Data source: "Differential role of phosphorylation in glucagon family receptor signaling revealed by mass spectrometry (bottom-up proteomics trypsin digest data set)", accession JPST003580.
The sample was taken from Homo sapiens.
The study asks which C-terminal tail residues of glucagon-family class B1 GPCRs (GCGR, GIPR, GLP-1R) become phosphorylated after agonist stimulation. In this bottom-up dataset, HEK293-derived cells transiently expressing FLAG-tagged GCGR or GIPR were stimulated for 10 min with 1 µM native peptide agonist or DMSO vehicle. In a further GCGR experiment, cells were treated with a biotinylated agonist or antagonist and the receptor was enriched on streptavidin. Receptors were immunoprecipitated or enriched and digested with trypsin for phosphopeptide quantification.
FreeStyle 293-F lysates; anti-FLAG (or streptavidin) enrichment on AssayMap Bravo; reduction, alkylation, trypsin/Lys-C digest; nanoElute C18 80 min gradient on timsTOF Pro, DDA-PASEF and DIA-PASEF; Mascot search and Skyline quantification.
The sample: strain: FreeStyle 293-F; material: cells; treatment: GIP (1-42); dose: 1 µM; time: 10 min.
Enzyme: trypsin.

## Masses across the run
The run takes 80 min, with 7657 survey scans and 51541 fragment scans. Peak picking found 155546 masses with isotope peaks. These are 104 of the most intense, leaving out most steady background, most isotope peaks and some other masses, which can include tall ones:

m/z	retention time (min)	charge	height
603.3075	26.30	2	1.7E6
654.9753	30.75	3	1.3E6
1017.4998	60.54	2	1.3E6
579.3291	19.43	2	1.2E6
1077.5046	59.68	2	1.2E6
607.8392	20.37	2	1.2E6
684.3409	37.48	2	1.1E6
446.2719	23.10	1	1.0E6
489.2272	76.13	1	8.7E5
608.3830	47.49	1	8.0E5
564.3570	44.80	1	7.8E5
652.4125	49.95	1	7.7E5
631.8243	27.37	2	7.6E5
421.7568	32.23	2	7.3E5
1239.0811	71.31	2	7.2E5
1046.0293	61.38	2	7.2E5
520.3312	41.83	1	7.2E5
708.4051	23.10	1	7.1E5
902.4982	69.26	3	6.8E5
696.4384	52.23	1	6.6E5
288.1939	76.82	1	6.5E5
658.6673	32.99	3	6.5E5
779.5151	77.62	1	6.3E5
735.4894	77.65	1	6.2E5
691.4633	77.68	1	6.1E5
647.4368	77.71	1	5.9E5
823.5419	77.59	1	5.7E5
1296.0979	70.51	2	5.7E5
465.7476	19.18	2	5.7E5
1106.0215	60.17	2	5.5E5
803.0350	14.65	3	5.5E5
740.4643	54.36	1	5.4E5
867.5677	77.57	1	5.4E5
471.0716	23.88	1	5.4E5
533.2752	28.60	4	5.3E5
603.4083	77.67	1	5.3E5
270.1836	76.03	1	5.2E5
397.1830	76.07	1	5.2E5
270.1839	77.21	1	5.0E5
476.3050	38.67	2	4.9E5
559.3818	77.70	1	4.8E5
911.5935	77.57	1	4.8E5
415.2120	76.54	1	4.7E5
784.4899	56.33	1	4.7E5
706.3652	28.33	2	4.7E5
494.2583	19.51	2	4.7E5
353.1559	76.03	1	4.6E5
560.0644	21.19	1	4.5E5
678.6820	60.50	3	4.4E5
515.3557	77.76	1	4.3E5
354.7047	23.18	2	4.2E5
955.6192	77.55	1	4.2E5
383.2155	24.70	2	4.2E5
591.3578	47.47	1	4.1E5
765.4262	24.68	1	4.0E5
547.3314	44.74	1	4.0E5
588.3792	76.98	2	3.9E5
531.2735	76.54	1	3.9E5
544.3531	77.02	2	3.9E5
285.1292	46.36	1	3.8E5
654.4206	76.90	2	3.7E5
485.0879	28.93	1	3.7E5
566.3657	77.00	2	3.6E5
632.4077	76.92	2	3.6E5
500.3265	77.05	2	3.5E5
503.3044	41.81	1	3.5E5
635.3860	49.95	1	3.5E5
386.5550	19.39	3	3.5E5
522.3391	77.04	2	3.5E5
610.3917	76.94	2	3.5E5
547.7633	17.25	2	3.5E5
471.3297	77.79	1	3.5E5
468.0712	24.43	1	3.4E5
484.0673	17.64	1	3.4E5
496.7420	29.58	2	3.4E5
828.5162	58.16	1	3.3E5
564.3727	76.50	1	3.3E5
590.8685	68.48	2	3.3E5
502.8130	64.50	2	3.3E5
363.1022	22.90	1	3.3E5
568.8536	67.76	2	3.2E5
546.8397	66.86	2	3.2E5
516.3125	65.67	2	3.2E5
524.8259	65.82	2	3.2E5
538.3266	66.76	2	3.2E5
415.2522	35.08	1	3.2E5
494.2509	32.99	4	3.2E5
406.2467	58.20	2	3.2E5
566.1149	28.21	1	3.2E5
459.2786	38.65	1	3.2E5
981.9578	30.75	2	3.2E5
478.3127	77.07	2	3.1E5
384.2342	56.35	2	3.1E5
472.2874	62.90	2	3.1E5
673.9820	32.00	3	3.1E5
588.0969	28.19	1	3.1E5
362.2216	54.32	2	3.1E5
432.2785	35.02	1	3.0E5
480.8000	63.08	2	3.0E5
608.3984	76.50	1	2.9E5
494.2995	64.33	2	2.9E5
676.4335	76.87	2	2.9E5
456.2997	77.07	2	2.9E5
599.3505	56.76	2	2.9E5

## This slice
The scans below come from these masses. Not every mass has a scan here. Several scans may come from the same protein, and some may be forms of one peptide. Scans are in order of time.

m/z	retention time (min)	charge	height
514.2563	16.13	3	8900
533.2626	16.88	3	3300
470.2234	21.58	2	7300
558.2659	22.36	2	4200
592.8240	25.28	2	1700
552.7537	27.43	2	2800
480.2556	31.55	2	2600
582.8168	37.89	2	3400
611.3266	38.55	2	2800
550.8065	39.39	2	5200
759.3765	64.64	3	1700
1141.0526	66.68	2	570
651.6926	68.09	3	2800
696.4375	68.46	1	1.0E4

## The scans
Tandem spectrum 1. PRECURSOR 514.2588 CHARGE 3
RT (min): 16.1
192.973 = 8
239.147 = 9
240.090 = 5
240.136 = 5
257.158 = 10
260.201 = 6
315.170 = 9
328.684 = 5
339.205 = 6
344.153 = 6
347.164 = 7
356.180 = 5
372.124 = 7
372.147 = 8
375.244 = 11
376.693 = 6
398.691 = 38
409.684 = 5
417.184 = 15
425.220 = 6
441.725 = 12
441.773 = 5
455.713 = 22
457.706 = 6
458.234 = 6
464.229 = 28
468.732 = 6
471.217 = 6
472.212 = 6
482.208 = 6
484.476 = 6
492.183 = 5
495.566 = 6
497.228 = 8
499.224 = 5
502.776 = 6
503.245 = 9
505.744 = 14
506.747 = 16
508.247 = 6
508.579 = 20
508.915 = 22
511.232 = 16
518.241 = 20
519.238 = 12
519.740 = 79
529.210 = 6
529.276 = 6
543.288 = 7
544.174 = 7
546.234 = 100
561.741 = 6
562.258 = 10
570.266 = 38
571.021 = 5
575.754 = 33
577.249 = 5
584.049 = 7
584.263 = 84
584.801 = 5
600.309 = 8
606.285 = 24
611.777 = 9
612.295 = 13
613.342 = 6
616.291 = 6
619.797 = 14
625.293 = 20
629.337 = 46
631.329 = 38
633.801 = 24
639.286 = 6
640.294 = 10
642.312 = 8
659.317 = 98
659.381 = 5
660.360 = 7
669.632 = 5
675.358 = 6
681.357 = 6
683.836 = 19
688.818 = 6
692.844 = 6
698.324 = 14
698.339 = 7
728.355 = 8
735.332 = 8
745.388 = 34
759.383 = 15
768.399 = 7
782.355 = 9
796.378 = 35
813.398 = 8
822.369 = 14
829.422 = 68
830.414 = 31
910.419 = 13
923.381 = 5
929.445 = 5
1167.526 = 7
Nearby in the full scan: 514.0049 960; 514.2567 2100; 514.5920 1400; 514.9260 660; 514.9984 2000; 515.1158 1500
Fragment assignments: 745.388: y6 | 441.725: y7(2+) +H | 417.184: b3 +RME | 546.234: b4 +E | 659.317: b5 +L | 796.378: b6 +H | 398.691: b6(2+) | 910.419: b7 +N | 455.713: b7(2+) | 519.740: b8(2+) +Q | 1167.526: b9 +E | 584.263: b9(2+) | 633.801: b10(2+) +V | 257.158: y2-18 | 728.355: y6-17 | 529.210: b4-17 | 511.232: b8-17(2+) | 575.754: b9-17(2+) | 625.293: b10-17(2+) | 688.818: b11-18(2+) | 518.241: a4 | 508.247: p-18(3+) | 508.579: p-17(3+) | 471.217: internal NQEV | 508.915: p-17(3+) M+1
Best hit: RMEELHNQEVQK, 99%
From: Non-POU domain-containing octamer-binding protein (NONO, Q15233)

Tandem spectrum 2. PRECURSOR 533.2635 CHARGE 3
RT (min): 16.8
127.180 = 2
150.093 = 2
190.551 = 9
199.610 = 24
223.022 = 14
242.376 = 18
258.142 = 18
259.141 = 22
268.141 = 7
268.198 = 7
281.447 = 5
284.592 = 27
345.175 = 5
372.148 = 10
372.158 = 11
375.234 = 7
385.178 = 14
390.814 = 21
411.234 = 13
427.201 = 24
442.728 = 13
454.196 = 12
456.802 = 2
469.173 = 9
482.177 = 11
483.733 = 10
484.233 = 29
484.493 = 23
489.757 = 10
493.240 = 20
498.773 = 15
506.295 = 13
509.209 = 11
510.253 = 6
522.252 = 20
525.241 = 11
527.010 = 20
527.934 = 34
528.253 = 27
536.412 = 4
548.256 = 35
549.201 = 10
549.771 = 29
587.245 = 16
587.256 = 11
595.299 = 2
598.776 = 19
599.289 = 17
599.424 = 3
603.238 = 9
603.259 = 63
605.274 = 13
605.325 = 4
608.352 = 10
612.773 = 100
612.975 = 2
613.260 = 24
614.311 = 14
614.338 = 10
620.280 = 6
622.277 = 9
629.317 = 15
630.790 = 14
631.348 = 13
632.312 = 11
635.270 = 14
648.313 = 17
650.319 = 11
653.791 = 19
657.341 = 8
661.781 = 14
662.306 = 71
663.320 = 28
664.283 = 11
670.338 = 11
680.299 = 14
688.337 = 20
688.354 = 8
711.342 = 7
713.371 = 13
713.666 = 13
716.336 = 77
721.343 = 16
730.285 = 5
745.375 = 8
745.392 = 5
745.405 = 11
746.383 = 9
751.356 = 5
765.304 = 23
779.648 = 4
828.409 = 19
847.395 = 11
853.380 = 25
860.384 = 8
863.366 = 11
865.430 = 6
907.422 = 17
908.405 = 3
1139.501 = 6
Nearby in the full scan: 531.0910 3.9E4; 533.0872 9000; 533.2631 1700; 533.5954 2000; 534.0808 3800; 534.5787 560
Relative to scan 1, this peptide measures about 57.01 Da heavier. The peaks in common include scan 1's y6. Moved by the same mass, divided by the ion's charge: scan 1's b4 to 603.259, b5 to 716.336, b6(2+) to 427.201, b8(2+) to 548.256, b9(2+) to 612.773.
Fragment assignments: 631.348: y5 | 745.392: y6 +N | 345.175: b2 +(+57.02)-RM | 603.259: b4 +EE | 716.336: b5 +L | 427.201: b6(2+) +H | 484.233: b7(2+) +N | 548.256: b8(2+) +Q | 612.773: b9(2+) +E | 662.306: b10(2+) +V | 258.142: y2-17 | 614.311: y5-17 | 865.430: y7-17 | 489.757: y8-17(2+) | 653.791: b10-17(2+) | 509.209: internal HNQE
Best hit: (+57.02)-RMEELHNQEVQK, 65%; alternatively RM(+57.02)EELHNQEVQK, 10%
From: Non-POU domain-containing octamer-binding protein (NONO, Q15233), if the peptide is right

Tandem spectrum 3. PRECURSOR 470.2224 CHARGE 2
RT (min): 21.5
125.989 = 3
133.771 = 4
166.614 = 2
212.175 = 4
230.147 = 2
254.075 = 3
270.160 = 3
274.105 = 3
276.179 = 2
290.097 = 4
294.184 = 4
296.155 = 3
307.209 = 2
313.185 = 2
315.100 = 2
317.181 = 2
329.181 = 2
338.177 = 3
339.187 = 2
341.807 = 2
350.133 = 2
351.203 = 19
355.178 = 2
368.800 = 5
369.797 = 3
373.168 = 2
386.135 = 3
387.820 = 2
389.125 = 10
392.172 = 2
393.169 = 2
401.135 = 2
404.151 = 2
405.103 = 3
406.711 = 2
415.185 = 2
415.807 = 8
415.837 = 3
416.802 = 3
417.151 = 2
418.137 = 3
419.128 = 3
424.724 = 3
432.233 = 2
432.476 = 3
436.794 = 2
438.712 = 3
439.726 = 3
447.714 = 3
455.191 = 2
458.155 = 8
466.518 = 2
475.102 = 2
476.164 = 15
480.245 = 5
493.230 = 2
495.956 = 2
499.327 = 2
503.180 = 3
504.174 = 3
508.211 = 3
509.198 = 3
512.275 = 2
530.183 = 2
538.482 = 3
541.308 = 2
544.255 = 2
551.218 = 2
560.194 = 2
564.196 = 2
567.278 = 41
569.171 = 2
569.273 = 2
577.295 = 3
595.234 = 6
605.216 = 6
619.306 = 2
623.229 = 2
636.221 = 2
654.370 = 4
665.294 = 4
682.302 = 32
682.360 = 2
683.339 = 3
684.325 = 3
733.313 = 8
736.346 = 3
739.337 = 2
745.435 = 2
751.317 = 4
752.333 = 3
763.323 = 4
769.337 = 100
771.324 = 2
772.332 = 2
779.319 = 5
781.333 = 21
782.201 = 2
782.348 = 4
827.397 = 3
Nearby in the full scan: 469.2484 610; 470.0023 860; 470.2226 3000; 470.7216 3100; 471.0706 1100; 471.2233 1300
Fragment assignments: 294.184: y2 +FK | 351.203: y3 +G | 480.245: y4 +E | 567.278: y5 +S | 682.302: y6 +D | 769.337: y7 +S | 373.168: b3 +(+57.02)-ISD | 230.147: a2 | 274.105: internal SEG | 290.097: internal SDS
Best hit: (+57.02)-ISDSEGFK, 40%
From: Splicing factor, proline- and glutamine-rich (SFPQ, P23246), if the peptide is right

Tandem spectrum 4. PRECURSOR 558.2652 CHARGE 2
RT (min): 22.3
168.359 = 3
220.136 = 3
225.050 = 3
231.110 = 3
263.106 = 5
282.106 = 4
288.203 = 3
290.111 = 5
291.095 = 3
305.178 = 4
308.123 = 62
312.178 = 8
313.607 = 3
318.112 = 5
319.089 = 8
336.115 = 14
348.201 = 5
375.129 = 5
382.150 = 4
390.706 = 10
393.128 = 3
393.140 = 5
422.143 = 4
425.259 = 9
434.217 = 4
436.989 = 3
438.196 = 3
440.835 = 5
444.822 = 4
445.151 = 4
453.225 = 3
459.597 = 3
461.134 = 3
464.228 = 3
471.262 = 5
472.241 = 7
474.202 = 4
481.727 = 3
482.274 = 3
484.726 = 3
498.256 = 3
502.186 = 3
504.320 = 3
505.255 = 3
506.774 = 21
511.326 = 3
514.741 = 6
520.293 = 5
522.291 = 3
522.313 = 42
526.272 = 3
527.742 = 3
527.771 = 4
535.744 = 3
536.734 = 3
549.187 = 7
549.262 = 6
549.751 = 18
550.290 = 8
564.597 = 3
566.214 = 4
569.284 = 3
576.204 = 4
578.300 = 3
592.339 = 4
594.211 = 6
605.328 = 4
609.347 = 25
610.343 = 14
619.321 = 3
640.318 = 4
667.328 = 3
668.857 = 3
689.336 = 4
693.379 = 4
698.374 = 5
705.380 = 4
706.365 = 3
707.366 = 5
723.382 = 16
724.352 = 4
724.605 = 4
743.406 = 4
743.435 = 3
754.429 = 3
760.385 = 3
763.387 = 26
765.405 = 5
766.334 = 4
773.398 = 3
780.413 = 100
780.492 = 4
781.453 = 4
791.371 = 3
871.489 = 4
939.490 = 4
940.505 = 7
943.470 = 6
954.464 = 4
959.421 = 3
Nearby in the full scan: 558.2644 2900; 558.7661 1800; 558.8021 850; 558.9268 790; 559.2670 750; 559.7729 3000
Fragment assignments: 312.178: y2 +HR | 425.259: y3 +L | 522.313: y4 +P | 609.347: y5 +S | 305.178: y5(2+) | 723.382: y6 +N | 780.413: y7 +G | 390.706: y7(2+) | 943.470: y8 +Y | 472.241: y8(2+) | 336.115: b2 +(+57.02)-DY | 393.140: b3 +G | 594.211: b5 +NS | 705.380: y6-18 | 706.365: y6-17 | 763.387: y7-17 | 318.112: b2-18 | 375.129: b3-18 | 576.204: b5-18 | 308.123: a2 | 549.262: p-18(2+) | 549.751: p-17(2+) | 348.201: internal PLH
Best hit: (+57.02)-DYGNSPLHR, 80%; alternatively D(+57.02)YGNSPLHR, 10%
From: Polypyrimidine tract-binding protein 1 (PTBP1, P26599)

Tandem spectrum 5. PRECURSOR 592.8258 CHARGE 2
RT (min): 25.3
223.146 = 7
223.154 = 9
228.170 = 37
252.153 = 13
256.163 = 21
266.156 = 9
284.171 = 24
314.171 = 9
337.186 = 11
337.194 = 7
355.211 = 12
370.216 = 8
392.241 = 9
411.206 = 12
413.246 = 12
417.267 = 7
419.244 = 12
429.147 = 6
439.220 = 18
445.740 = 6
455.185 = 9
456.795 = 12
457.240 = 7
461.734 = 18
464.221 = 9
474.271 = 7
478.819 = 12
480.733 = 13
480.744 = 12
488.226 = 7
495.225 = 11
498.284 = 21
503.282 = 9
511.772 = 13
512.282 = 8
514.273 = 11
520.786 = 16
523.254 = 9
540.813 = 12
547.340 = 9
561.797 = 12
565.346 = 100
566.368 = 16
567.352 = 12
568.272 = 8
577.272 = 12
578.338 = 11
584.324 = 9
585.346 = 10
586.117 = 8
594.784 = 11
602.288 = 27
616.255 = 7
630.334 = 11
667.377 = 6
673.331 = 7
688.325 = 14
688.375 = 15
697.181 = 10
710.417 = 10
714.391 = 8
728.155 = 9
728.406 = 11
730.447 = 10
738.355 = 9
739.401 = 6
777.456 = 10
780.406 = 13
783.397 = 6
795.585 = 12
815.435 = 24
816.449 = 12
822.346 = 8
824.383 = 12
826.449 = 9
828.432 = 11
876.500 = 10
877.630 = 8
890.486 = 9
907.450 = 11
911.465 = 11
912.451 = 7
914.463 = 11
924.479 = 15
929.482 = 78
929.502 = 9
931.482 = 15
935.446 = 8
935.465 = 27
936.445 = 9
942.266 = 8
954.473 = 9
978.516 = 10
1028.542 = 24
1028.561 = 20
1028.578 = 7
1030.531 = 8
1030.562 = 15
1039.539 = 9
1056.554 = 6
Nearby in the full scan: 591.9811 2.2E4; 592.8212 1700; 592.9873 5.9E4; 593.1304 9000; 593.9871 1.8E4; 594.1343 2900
Fragment assignments: 284.171: y2 +HK | 355.211: y3 +A | 565.346: y5 +PL | 728.406: y6 +Y | 815.435: y7 +S | 929.482: y8 +N | 1028.561: y9 +V | 256.163: b2 +(+57.02)-VV | 370.216: b3 +N | 457.240: b4 +S | 911.465: y8-18 | 912.451: y8-17 | 602.288: b5-18 | 228.170: a2
Best hit: (+57.02)-VVNSYPLAHK, 80%
From: Probable ATP-dependent RNA helicase DDX20 (DDX20, Q9UHI6), if the peptide is right

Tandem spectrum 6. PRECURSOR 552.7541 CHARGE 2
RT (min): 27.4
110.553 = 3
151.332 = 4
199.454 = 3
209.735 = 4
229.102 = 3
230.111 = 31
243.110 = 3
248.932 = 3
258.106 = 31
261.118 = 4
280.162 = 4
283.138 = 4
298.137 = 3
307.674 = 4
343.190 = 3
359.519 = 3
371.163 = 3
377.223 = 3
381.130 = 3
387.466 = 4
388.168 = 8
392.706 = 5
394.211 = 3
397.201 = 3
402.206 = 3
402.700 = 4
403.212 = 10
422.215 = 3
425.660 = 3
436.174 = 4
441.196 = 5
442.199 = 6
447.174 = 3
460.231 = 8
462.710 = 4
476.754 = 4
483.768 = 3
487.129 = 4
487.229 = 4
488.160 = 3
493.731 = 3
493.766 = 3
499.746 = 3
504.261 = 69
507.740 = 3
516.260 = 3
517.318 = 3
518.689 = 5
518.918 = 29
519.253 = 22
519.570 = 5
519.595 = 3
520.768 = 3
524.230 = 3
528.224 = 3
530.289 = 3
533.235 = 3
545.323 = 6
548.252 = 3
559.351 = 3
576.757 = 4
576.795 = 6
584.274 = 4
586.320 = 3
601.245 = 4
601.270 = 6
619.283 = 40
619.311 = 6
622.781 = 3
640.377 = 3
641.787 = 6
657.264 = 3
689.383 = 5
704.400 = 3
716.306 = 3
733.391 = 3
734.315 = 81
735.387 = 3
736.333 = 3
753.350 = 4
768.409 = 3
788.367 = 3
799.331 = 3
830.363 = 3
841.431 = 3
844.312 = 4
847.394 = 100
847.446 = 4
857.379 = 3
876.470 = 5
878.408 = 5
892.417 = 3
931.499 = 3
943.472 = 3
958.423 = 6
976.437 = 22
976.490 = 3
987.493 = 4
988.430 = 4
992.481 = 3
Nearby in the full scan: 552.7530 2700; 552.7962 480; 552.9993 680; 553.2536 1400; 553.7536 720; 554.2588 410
Fragment assignments: 403.212: y3 +PMR | 504.261: y4 +T | 619.283: y5 +D | 734.315: y6 +D | 847.394: y7 +L | 976.437: y8 +E | 258.106: b2 +(+57.02)-AE | 601.245: b5 +LDD | 799.331: b7 +TP | 487.229: y4-17 | 601.270: y5-18 | 716.306: y6-18 | 830.363: y7-17 | 958.423: y8-18 | 230.111: a2
Best hit: (+57.02)-AELDDTPMR, 90%
From: Splicing factor, proline- and glutamine-rich (SFPQ, P23246)

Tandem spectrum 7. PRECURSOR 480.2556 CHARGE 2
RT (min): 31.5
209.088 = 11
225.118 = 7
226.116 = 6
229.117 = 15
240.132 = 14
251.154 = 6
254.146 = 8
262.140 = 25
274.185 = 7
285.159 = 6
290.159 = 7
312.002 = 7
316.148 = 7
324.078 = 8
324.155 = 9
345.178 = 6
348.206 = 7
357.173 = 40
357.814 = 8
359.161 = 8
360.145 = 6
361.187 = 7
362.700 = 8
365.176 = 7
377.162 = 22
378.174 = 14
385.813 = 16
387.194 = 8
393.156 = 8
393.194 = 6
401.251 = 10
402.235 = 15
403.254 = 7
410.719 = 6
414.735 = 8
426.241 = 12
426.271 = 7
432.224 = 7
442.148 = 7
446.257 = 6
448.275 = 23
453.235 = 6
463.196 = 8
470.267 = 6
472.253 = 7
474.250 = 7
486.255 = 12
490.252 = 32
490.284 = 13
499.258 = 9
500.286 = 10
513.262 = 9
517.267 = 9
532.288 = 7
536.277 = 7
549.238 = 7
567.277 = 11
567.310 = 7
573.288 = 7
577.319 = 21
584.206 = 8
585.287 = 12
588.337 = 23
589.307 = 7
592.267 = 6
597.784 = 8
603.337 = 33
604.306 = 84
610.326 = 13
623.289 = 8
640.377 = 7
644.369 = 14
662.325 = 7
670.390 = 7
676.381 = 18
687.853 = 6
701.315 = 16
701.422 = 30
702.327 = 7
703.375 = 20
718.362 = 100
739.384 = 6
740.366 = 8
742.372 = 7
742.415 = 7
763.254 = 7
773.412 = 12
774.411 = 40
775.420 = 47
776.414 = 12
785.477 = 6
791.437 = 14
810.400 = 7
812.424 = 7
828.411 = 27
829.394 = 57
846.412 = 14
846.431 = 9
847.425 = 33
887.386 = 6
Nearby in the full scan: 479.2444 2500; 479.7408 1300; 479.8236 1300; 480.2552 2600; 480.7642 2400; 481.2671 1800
Fragment assignments: 262.140: y2 +DK | 377.162: y3 +D | 490.252: y4 +I | 603.337: y5 +L | 718.362: y6 +D | 846.412: y7 +Q | 357.173: b3 +IQD | 470.267: b4 +L | 359.161: y3-18 | 360.145: y3-17 | 828.411: y7-18 | 829.394: y7-17 | 453.235: b4-17
Best hit: IQDLIDDK, 99%
From: Pachytene checkpoint protein 2 homolog (TRIP13, Q15645)

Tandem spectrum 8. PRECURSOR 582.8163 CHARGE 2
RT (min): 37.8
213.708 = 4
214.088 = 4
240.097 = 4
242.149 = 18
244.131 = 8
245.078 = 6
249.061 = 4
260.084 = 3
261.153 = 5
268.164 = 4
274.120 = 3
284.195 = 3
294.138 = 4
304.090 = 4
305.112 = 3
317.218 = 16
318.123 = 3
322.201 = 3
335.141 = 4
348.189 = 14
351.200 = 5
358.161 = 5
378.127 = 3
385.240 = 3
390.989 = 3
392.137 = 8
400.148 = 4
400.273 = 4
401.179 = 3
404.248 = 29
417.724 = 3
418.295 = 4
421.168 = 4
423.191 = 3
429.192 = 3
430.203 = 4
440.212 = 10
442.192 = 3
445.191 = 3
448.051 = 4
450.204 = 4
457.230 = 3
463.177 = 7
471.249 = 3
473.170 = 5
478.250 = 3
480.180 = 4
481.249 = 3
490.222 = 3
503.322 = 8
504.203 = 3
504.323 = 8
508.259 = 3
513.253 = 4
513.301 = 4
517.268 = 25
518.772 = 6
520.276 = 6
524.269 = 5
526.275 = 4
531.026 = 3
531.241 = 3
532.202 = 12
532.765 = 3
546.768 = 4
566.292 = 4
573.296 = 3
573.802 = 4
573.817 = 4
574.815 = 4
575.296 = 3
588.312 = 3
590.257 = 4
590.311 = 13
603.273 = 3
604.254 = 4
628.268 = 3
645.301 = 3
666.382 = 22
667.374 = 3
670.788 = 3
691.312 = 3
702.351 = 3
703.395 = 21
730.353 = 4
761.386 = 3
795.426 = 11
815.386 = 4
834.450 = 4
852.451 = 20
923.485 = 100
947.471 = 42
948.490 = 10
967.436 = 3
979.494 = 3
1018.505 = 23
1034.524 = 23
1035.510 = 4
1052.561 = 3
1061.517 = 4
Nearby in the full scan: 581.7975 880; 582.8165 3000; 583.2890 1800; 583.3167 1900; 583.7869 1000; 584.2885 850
Fragment assignments: 317.218: y3 +LGK | 404.248: y4 +S | 503.322: y5 +V | 666.382: y6 +Y | 795.426: y7 +E | 852.451: y8 +G | 923.485: y9 +A | 526.275: y10(2+) +Q | 242.149: b2 +LQ | 761.386: b7 | 1018.505: b10 +SLG | 834.450: y8-18 | 417.724: y8-18(2+) | 1034.524: y10-17 | 517.268: y10-18(2+) | 481.249: b5-18 | 573.817: p-18(2+)
Best hit: LQAGEYVSLGK, 99%
From: Fatty acid CoA ligase Acsl3 (ACSL3, O95573) (or a close relative)

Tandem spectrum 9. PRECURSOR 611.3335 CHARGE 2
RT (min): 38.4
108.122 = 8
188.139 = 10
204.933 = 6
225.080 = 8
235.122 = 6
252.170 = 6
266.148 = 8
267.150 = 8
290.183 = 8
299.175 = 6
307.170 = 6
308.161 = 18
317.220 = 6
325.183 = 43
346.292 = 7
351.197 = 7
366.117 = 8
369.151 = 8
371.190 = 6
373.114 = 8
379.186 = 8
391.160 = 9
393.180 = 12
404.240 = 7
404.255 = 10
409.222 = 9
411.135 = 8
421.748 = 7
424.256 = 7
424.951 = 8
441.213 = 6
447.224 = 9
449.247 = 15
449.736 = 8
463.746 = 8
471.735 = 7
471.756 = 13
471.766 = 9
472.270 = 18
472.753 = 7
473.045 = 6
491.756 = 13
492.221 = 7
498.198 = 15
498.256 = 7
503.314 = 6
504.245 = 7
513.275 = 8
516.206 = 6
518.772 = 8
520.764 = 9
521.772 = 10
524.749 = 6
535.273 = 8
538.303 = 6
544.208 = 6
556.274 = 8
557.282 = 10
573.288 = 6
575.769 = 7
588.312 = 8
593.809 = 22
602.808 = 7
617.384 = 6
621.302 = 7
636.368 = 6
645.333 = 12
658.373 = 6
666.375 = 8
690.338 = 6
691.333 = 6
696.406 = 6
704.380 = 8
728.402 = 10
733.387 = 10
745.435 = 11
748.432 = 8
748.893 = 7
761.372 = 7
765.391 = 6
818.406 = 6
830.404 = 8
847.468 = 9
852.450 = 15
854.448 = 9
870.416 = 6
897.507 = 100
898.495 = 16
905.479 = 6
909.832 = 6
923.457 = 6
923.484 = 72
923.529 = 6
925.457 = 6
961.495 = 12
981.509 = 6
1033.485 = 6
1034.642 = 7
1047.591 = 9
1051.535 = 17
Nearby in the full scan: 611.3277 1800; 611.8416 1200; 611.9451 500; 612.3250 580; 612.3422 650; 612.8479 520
Against scan 8, the neutral mass is about 57.03 Da heavier. The peaks in common include that scan's y3, y4, y5, y6, y8 and y9. Shifted by that mass: scan 8's b2 to 299.175, b7 to 818.406.
Fragment assignments: 317.220: y3 +LGK | 404.255: y4 +S | 503.314: y5 +V | 666.375: y6 +Y | 852.450: y8 +GE | 923.484: y9 +A | 1051.535: y10 +Q | 299.175: b2 +(+57.02)-LQ | 556.274: b5 +AGE | 818.406: b7 +YV | 325.183: y6-17(2+) | 905.479: y9-18 | 409.222: b4-18 | 602.808: p-17(2+)
Best hit: (+57.02)-LQAGEYVSLGK, 85%
From: Fatty acid CoA ligase Acsl3 (ACSL3, O95573) (or a close relative)

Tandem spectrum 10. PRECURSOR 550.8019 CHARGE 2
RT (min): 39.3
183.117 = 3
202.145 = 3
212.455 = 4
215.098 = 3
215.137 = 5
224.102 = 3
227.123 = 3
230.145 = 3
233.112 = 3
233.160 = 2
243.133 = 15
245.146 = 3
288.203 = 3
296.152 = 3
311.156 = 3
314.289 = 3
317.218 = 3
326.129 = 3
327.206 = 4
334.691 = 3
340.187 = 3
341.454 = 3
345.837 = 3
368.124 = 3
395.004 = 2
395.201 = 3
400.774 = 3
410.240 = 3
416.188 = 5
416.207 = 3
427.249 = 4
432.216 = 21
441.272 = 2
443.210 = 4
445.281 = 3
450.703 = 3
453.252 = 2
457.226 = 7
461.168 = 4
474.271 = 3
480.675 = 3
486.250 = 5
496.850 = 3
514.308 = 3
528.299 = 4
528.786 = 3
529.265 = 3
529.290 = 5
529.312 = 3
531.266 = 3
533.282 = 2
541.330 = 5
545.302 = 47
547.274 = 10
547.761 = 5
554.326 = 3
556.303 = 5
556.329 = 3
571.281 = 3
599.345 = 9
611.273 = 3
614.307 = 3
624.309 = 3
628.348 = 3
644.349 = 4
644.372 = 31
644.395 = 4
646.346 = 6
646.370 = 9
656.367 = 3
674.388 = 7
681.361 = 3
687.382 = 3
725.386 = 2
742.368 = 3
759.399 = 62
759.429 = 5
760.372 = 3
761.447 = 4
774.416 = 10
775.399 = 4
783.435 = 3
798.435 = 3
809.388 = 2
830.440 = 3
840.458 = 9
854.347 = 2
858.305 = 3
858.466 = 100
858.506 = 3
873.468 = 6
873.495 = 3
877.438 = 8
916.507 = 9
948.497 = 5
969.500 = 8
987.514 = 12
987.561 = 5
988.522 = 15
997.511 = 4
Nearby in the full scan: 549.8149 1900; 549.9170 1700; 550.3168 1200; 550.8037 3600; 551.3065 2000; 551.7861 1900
Fragment assignments: 432.216: y3 +QER | 545.302: y4 +I | 644.372: y5 +V | 759.399: y6 +D | 858.466: y7 +V | 987.514: y8 +E | 243.133: b2 +LE | 457.226: b4 +VD | 556.303: b5 +V | 742.368: y6-17 | 840.458: y7-18 | 969.500: y8-18 | 215.137: a2 | 528.299: a5 | 443.210: internal EVDV
Best hit: LEVDVIQER, 99%
From: High mobility group protein 20A (HMG20A, Q9NP66)

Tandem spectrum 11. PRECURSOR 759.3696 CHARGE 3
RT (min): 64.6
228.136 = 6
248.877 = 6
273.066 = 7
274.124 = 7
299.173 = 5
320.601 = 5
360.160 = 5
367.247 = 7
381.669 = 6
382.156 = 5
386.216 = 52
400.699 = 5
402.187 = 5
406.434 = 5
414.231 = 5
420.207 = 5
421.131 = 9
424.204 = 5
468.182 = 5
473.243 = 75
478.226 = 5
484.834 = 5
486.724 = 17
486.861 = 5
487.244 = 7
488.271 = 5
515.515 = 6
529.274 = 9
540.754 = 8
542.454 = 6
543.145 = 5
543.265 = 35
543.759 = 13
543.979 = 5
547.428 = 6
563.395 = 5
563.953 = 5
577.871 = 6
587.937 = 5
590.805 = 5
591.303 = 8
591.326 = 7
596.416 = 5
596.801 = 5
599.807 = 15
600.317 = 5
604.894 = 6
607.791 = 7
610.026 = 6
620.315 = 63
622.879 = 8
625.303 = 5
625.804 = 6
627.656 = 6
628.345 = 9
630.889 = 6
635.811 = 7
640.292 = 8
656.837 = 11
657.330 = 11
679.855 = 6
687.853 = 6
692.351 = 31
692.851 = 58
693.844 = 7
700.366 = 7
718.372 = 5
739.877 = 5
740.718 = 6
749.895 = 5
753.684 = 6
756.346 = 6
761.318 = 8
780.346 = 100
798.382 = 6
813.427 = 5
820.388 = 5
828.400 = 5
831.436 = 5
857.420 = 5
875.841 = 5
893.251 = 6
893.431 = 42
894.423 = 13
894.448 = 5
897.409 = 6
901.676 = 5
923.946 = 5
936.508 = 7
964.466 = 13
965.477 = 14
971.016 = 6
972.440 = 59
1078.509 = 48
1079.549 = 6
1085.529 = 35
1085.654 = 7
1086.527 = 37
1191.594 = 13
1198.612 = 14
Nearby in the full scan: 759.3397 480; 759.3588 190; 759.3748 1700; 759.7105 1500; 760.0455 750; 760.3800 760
Fragment assignments: 386.216: y3 +PNR | 473.243: y4 +S | 620.315: y5 +F | 780.346: y6 +C(+57.02) | 893.431: y7 +L | 964.466: y8 +A | 1078.509: y9 +N | 1191.594: y10 +I | 628.345: b5 | 400.699: b7(2+) +DG | 857.420: b8 +G | 972.440: b9 +D | 486.724: b9(2+) | 1085.529: b10 +I | 543.265: b10(2+) | 1198.612: b11 +I | 599.807: b11(2+) | 656.837: b12(2+) +N | 692.351: b13(2+) +A | 381.669: y6-18(2+) | 420.207: b8-18(2+) | 590.805: b11-18(2+) | 739.877: b14-18(2+) | 820.388: b15-17(2+) | 228.136: internal IN | 274.124: internal LC(+57.02) | 299.173: internal INA | 591.303: b11-18(2+) M+1 | 965.477: y8 M+1 | 1086.527: b10 M+1
Best hit: HLYTLDGGDIINALC(+57.02)FSPNR, 99%
From: Small ribosomal subunit protein RACK1 (RACK1, P63244)

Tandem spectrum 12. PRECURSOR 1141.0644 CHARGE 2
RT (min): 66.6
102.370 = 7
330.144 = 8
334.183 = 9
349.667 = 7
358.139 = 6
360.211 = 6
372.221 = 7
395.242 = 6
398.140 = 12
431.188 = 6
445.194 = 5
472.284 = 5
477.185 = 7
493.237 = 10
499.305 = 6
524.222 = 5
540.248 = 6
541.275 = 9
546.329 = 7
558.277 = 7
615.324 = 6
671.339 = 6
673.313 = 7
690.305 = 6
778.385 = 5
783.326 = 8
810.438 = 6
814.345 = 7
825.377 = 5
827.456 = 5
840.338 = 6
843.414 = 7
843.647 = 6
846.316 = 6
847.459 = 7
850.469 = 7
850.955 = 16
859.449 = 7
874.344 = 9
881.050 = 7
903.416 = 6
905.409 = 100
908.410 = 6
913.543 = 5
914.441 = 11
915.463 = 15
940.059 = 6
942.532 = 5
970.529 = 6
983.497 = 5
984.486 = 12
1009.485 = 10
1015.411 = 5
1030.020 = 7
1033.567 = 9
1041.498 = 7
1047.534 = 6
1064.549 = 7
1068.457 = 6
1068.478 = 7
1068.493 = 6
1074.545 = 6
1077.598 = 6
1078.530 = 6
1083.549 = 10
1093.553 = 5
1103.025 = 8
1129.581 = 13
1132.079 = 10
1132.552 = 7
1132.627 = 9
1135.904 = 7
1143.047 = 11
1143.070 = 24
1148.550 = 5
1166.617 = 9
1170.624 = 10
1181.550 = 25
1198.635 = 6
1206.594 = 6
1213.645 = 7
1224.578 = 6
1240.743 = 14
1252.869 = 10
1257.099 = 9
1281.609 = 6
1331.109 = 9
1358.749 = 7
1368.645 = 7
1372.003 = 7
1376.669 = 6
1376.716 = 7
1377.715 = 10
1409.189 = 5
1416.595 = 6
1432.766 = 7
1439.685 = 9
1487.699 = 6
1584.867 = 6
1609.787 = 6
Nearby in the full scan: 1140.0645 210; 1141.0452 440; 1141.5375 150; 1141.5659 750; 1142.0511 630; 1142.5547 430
Fragment assignments: 905.409: y8 | 1068.457: y9 +Y | 1181.550: y10 +L | 673.313: b6 | 843.414: b8 +GL | 914.441: b9 +A | 1213.645: b12 +SVL | 1376.716: b13 +Y | 983.497: b10-18 | 1083.549: b11-17 | 1132.552: p-17(2+) | 445.194: internal DTLD | 1377.715: b13 M+1
Best hit: (+57.02)-SVNSLDGLASVLYPGC(+57.02)DTLDK, 35%
From: Fatty acid CoA ligase Acsl3 (ACSL3, O95573), if the peptide is right

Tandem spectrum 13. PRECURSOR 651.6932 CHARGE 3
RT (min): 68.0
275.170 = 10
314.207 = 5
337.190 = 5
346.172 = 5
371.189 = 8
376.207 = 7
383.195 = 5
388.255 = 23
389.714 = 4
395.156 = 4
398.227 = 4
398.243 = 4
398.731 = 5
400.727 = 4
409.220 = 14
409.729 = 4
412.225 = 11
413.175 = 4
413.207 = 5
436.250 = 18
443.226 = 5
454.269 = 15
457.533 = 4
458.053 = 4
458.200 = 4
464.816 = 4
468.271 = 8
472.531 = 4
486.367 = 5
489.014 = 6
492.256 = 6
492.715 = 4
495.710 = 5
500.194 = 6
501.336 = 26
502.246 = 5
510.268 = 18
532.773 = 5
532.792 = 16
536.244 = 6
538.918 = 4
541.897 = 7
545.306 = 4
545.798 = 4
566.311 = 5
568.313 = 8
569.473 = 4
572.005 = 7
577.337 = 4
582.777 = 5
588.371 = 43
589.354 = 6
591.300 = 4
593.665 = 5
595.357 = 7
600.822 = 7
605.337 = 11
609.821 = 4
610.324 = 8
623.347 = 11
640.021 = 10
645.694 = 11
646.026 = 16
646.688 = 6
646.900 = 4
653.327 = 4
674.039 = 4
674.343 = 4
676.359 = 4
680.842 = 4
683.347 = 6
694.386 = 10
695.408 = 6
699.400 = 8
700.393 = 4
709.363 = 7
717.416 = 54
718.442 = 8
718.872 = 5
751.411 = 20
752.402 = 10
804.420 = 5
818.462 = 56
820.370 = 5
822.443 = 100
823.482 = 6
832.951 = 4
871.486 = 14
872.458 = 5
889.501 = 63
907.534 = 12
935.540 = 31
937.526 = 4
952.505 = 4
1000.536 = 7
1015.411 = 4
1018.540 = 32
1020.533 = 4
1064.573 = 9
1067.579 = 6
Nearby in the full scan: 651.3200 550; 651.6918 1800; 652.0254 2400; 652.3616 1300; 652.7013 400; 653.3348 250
Fragment assignments: 275.170: y2 +QK | 388.255: y3 +L | 501.336: y4 +L | 588.371: y5 +S | 717.416: y6 +E | 818.462: y7 +T | 409.729: y7(2+) | 889.501: y8 +A | 1018.540: y9 +E | 566.311: y10(2+) +L | 409.220: b4 | 510.268: b5 +T | 623.347: b6 +I | 694.386: b7 +A | 751.411: b8 +G | 376.207: b8(2+) | 822.443: b9 +A | 935.540: b10 +L | 468.271: b10(2+) | 1064.573: b11 +E | 532.792: b11(2+) | 568.313: b12(2+) +A | 683.347: b14(2+) +TE | 699.400: y6-18 | 700.393: y6-17 | 400.727: y7-18(2+) | 871.486: y8-18 | 872.458: y8-17 | 436.250: y8-18(2+) | 1000.536: y9-18 | 832.951: y16-17(2+) | 492.256: b5-18 | 605.337: b6-18 | 609.821: b13-18(2+) | 674.343: b14-18(2+) | 595.357: a6 | 907.534: a10 | 645.694: p-18(3+) | 646.026: p-17(3+) | 314.207: internal SLL | 371.189: internal GALE
Best hit: SALHTIAGALEATESLLQK, 99%
From: FIGNL1-interacting regulator of recombination and mitosis (FIRRM, Q9NSG2)

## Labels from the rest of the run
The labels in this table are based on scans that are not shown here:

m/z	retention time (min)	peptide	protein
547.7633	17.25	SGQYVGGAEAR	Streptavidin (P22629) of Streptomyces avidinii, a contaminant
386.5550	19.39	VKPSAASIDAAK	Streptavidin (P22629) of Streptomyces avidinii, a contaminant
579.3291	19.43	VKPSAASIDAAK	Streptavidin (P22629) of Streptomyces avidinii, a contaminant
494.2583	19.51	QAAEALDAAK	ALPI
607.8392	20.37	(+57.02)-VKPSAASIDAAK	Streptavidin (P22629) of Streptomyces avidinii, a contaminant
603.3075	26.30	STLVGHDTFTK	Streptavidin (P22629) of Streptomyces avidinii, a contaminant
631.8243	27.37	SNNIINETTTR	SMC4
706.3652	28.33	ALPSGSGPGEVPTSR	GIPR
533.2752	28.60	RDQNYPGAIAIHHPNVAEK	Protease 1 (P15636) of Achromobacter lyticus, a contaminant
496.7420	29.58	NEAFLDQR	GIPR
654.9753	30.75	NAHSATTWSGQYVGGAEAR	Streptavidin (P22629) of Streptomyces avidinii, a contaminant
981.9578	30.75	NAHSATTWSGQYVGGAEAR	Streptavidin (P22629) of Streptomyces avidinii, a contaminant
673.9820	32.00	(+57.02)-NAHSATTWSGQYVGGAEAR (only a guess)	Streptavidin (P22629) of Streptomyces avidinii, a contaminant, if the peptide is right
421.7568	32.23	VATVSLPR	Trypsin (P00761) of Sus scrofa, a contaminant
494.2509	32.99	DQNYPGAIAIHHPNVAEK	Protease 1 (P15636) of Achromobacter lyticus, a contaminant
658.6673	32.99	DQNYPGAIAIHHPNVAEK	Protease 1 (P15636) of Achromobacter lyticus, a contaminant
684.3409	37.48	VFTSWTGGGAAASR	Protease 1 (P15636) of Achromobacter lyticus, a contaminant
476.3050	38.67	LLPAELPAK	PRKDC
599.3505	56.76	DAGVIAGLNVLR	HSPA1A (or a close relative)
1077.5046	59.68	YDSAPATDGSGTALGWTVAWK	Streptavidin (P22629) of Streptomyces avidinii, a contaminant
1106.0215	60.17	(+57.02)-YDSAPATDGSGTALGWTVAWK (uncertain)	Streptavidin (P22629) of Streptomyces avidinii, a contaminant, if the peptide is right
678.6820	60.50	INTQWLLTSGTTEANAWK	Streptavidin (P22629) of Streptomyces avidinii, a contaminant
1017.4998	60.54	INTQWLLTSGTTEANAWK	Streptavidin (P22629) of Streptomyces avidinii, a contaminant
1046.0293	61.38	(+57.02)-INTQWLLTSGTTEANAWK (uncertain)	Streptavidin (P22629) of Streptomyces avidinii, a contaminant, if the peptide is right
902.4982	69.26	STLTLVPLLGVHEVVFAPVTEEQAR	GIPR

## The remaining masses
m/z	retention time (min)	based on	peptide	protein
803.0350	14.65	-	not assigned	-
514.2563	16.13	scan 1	RMEELHNQEVQK	NONO
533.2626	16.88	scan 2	(+57.02)-RMEELHNQEVQK (uncertain)	NONO, if the peptide is right
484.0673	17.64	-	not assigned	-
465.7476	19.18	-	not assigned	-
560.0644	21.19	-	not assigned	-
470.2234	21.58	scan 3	(+57.02)-ISDSEGFK (only a guess)	SFPQ, if the peptide is right
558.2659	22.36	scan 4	(+57.02)-DYGNSPLHR (site uncertain)	PTBP1
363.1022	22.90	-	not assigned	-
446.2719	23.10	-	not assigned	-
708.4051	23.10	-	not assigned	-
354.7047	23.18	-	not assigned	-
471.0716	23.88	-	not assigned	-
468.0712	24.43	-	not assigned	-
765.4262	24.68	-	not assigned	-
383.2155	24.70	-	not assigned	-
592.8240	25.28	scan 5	(+57.02)-VVNSYPLAHK (uncertain)	DDX20, if the peptide is right
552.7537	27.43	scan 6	(+57.02)-AELDDTPMR	SFPQ
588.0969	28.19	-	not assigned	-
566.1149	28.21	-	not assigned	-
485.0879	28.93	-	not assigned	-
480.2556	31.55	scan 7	IQDLIDDK	TRIP13
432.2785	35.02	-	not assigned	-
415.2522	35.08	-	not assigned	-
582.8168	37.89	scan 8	LQAGEYVSLGK	ACSL3 (or a close relative)
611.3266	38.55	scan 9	(+57.02)-LQAGEYVSLGK	ACSL3 (or a close relative)
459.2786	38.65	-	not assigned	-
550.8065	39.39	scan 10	LEVDVIQER	HMG20A
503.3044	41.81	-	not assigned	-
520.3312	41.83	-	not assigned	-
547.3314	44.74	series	probably an ethoxylated polymer, in a series with steps of C2H4O	-
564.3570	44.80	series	probably an ethoxylated polymer, in a series with steps of C2H4O	-
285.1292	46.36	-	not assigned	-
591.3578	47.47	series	probably an ethoxylated polymer, in a series with steps of C2H4O	-
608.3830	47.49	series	probably an ethoxylated polymer, in a series with steps of C2H4O	-
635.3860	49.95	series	probably an ethoxylated polymer, in a series with steps of C2H4O	-
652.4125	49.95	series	probably an ethoxylated polymer, in a series with steps of C2H4O	-
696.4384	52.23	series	probably an ethoxylated polymer, in a series with steps of C2H4O	-
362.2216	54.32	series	probably an ethoxylated polymer, in a series with steps of C2H4O	-
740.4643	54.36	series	probably an ethoxylated polymer, in a series with steps of C2H4O	-
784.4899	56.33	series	probably an ethoxylated polymer, in a series with steps of C2H4O	-
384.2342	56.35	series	probably an ethoxylated polymer, in a series with steps of C2H4O	-
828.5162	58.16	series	probably an ethoxylated polymer, in a series with steps of C2H4O	-
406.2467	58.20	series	probably an ethoxylated polymer, in a series with steps of C2H4O	-
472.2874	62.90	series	probably an ethoxylated polymer, in a series with steps of C2H4O	-
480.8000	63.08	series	probably an ethoxylated polymer, in a series with steps of C2H4O	-
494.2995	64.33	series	probably an ethoxylated polymer, in a series with steps of C2H4O	-
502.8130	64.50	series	probably an ethoxylated polymer, in a series with steps of C2H4O	-
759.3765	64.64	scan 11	HLYTLDGGDIINALC(+57.02)FSPNR	RACK1
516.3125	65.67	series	probably an ethoxylated polymer, in a series with steps of C2H4O	-
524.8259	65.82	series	probably an ethoxylated polymer, in a series with steps of C2H4O	-
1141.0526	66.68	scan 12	(+57.02)-SVNSLDGLASVLYPGC(+57.02)DTLDK (only a guess)	ACSL3, if the peptide is right
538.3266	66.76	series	probably an ethoxylated polymer, in a series with steps of C2H4O	-
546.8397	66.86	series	probably an ethoxylated polymer, in a series with steps of C2H4O	-
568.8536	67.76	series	probably an ethoxylated polymer, in a series with steps of C2H4O	-
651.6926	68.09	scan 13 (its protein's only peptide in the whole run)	SALHTIAGALEATESLLQK	FIRRM (rests on one peptide)
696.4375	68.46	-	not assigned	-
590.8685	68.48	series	probably an ethoxylated polymer, in a series with steps of C2H4O	-
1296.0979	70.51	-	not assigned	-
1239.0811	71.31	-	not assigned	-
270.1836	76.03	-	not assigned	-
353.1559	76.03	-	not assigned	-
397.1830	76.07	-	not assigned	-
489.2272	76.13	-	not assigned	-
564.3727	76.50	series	probably an ethoxylated polymer, in a series with steps of C2H4O	-
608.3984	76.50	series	probably an ethoxylated polymer, in a series with steps of C2H4O	-
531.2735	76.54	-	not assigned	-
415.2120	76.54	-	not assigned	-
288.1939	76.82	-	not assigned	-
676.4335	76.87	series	probably an ethoxylated polymer, in a series with steps of C2H4O	-
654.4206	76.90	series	probably an ethoxylated polymer, in a series with steps of C2H4O	-
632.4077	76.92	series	probably an ethoxylated polymer, in a series with steps of C2H4O	-
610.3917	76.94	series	probably an ethoxylated polymer, in a series with steps of C2H4O	-
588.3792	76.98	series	probably an ethoxylated polymer, in a series with steps of C2H4O	-
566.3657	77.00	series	probably an ethoxylated polymer, in a series with steps of C2H4O	-
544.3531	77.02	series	probably an ethoxylated polymer, in a series with steps of C2H4O	-
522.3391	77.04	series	probably an ethoxylated polymer, in a series with steps of C2H4O	-
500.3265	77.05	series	probably an ethoxylated polymer, in a series with steps of C2H4O	-
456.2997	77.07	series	probably an ethoxylated polymer, in a series with steps of C2H4O	-
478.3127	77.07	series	probably an ethoxylated polymer, in a series with steps of C2H4O	-
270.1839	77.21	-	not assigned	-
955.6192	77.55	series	probably an ethoxylated polymer, in a series with steps of C2H4O	-
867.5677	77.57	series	probably an ethoxylated polymer, in a series with steps of C2H4O	-
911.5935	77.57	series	probably an ethoxylated polymer, in a series with steps of C2H4O	-
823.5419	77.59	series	probably an ethoxylated polymer, in a series with steps of C2H4O	-
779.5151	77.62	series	probably an ethoxylated polymer, in a series with steps of C2H4O	-
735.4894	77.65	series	probably an ethoxylated polymer, in a series with steps of C2H4O	-
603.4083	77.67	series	probably an ethoxylated polymer, in a series with steps of C2H4O	-
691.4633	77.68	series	probably an ethoxylated polymer, in a series with steps of C2H4O	-
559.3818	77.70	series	probably an ethoxylated polymer, in a series with steps of C2H4O	-
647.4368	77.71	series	probably an ethoxylated polymer, in a series with steps of C2H4O	-
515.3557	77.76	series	probably an ethoxylated polymer, in a series with steps of C2H4O	-
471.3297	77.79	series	probably an ethoxylated polymer, in a series with steps of C2H4O	-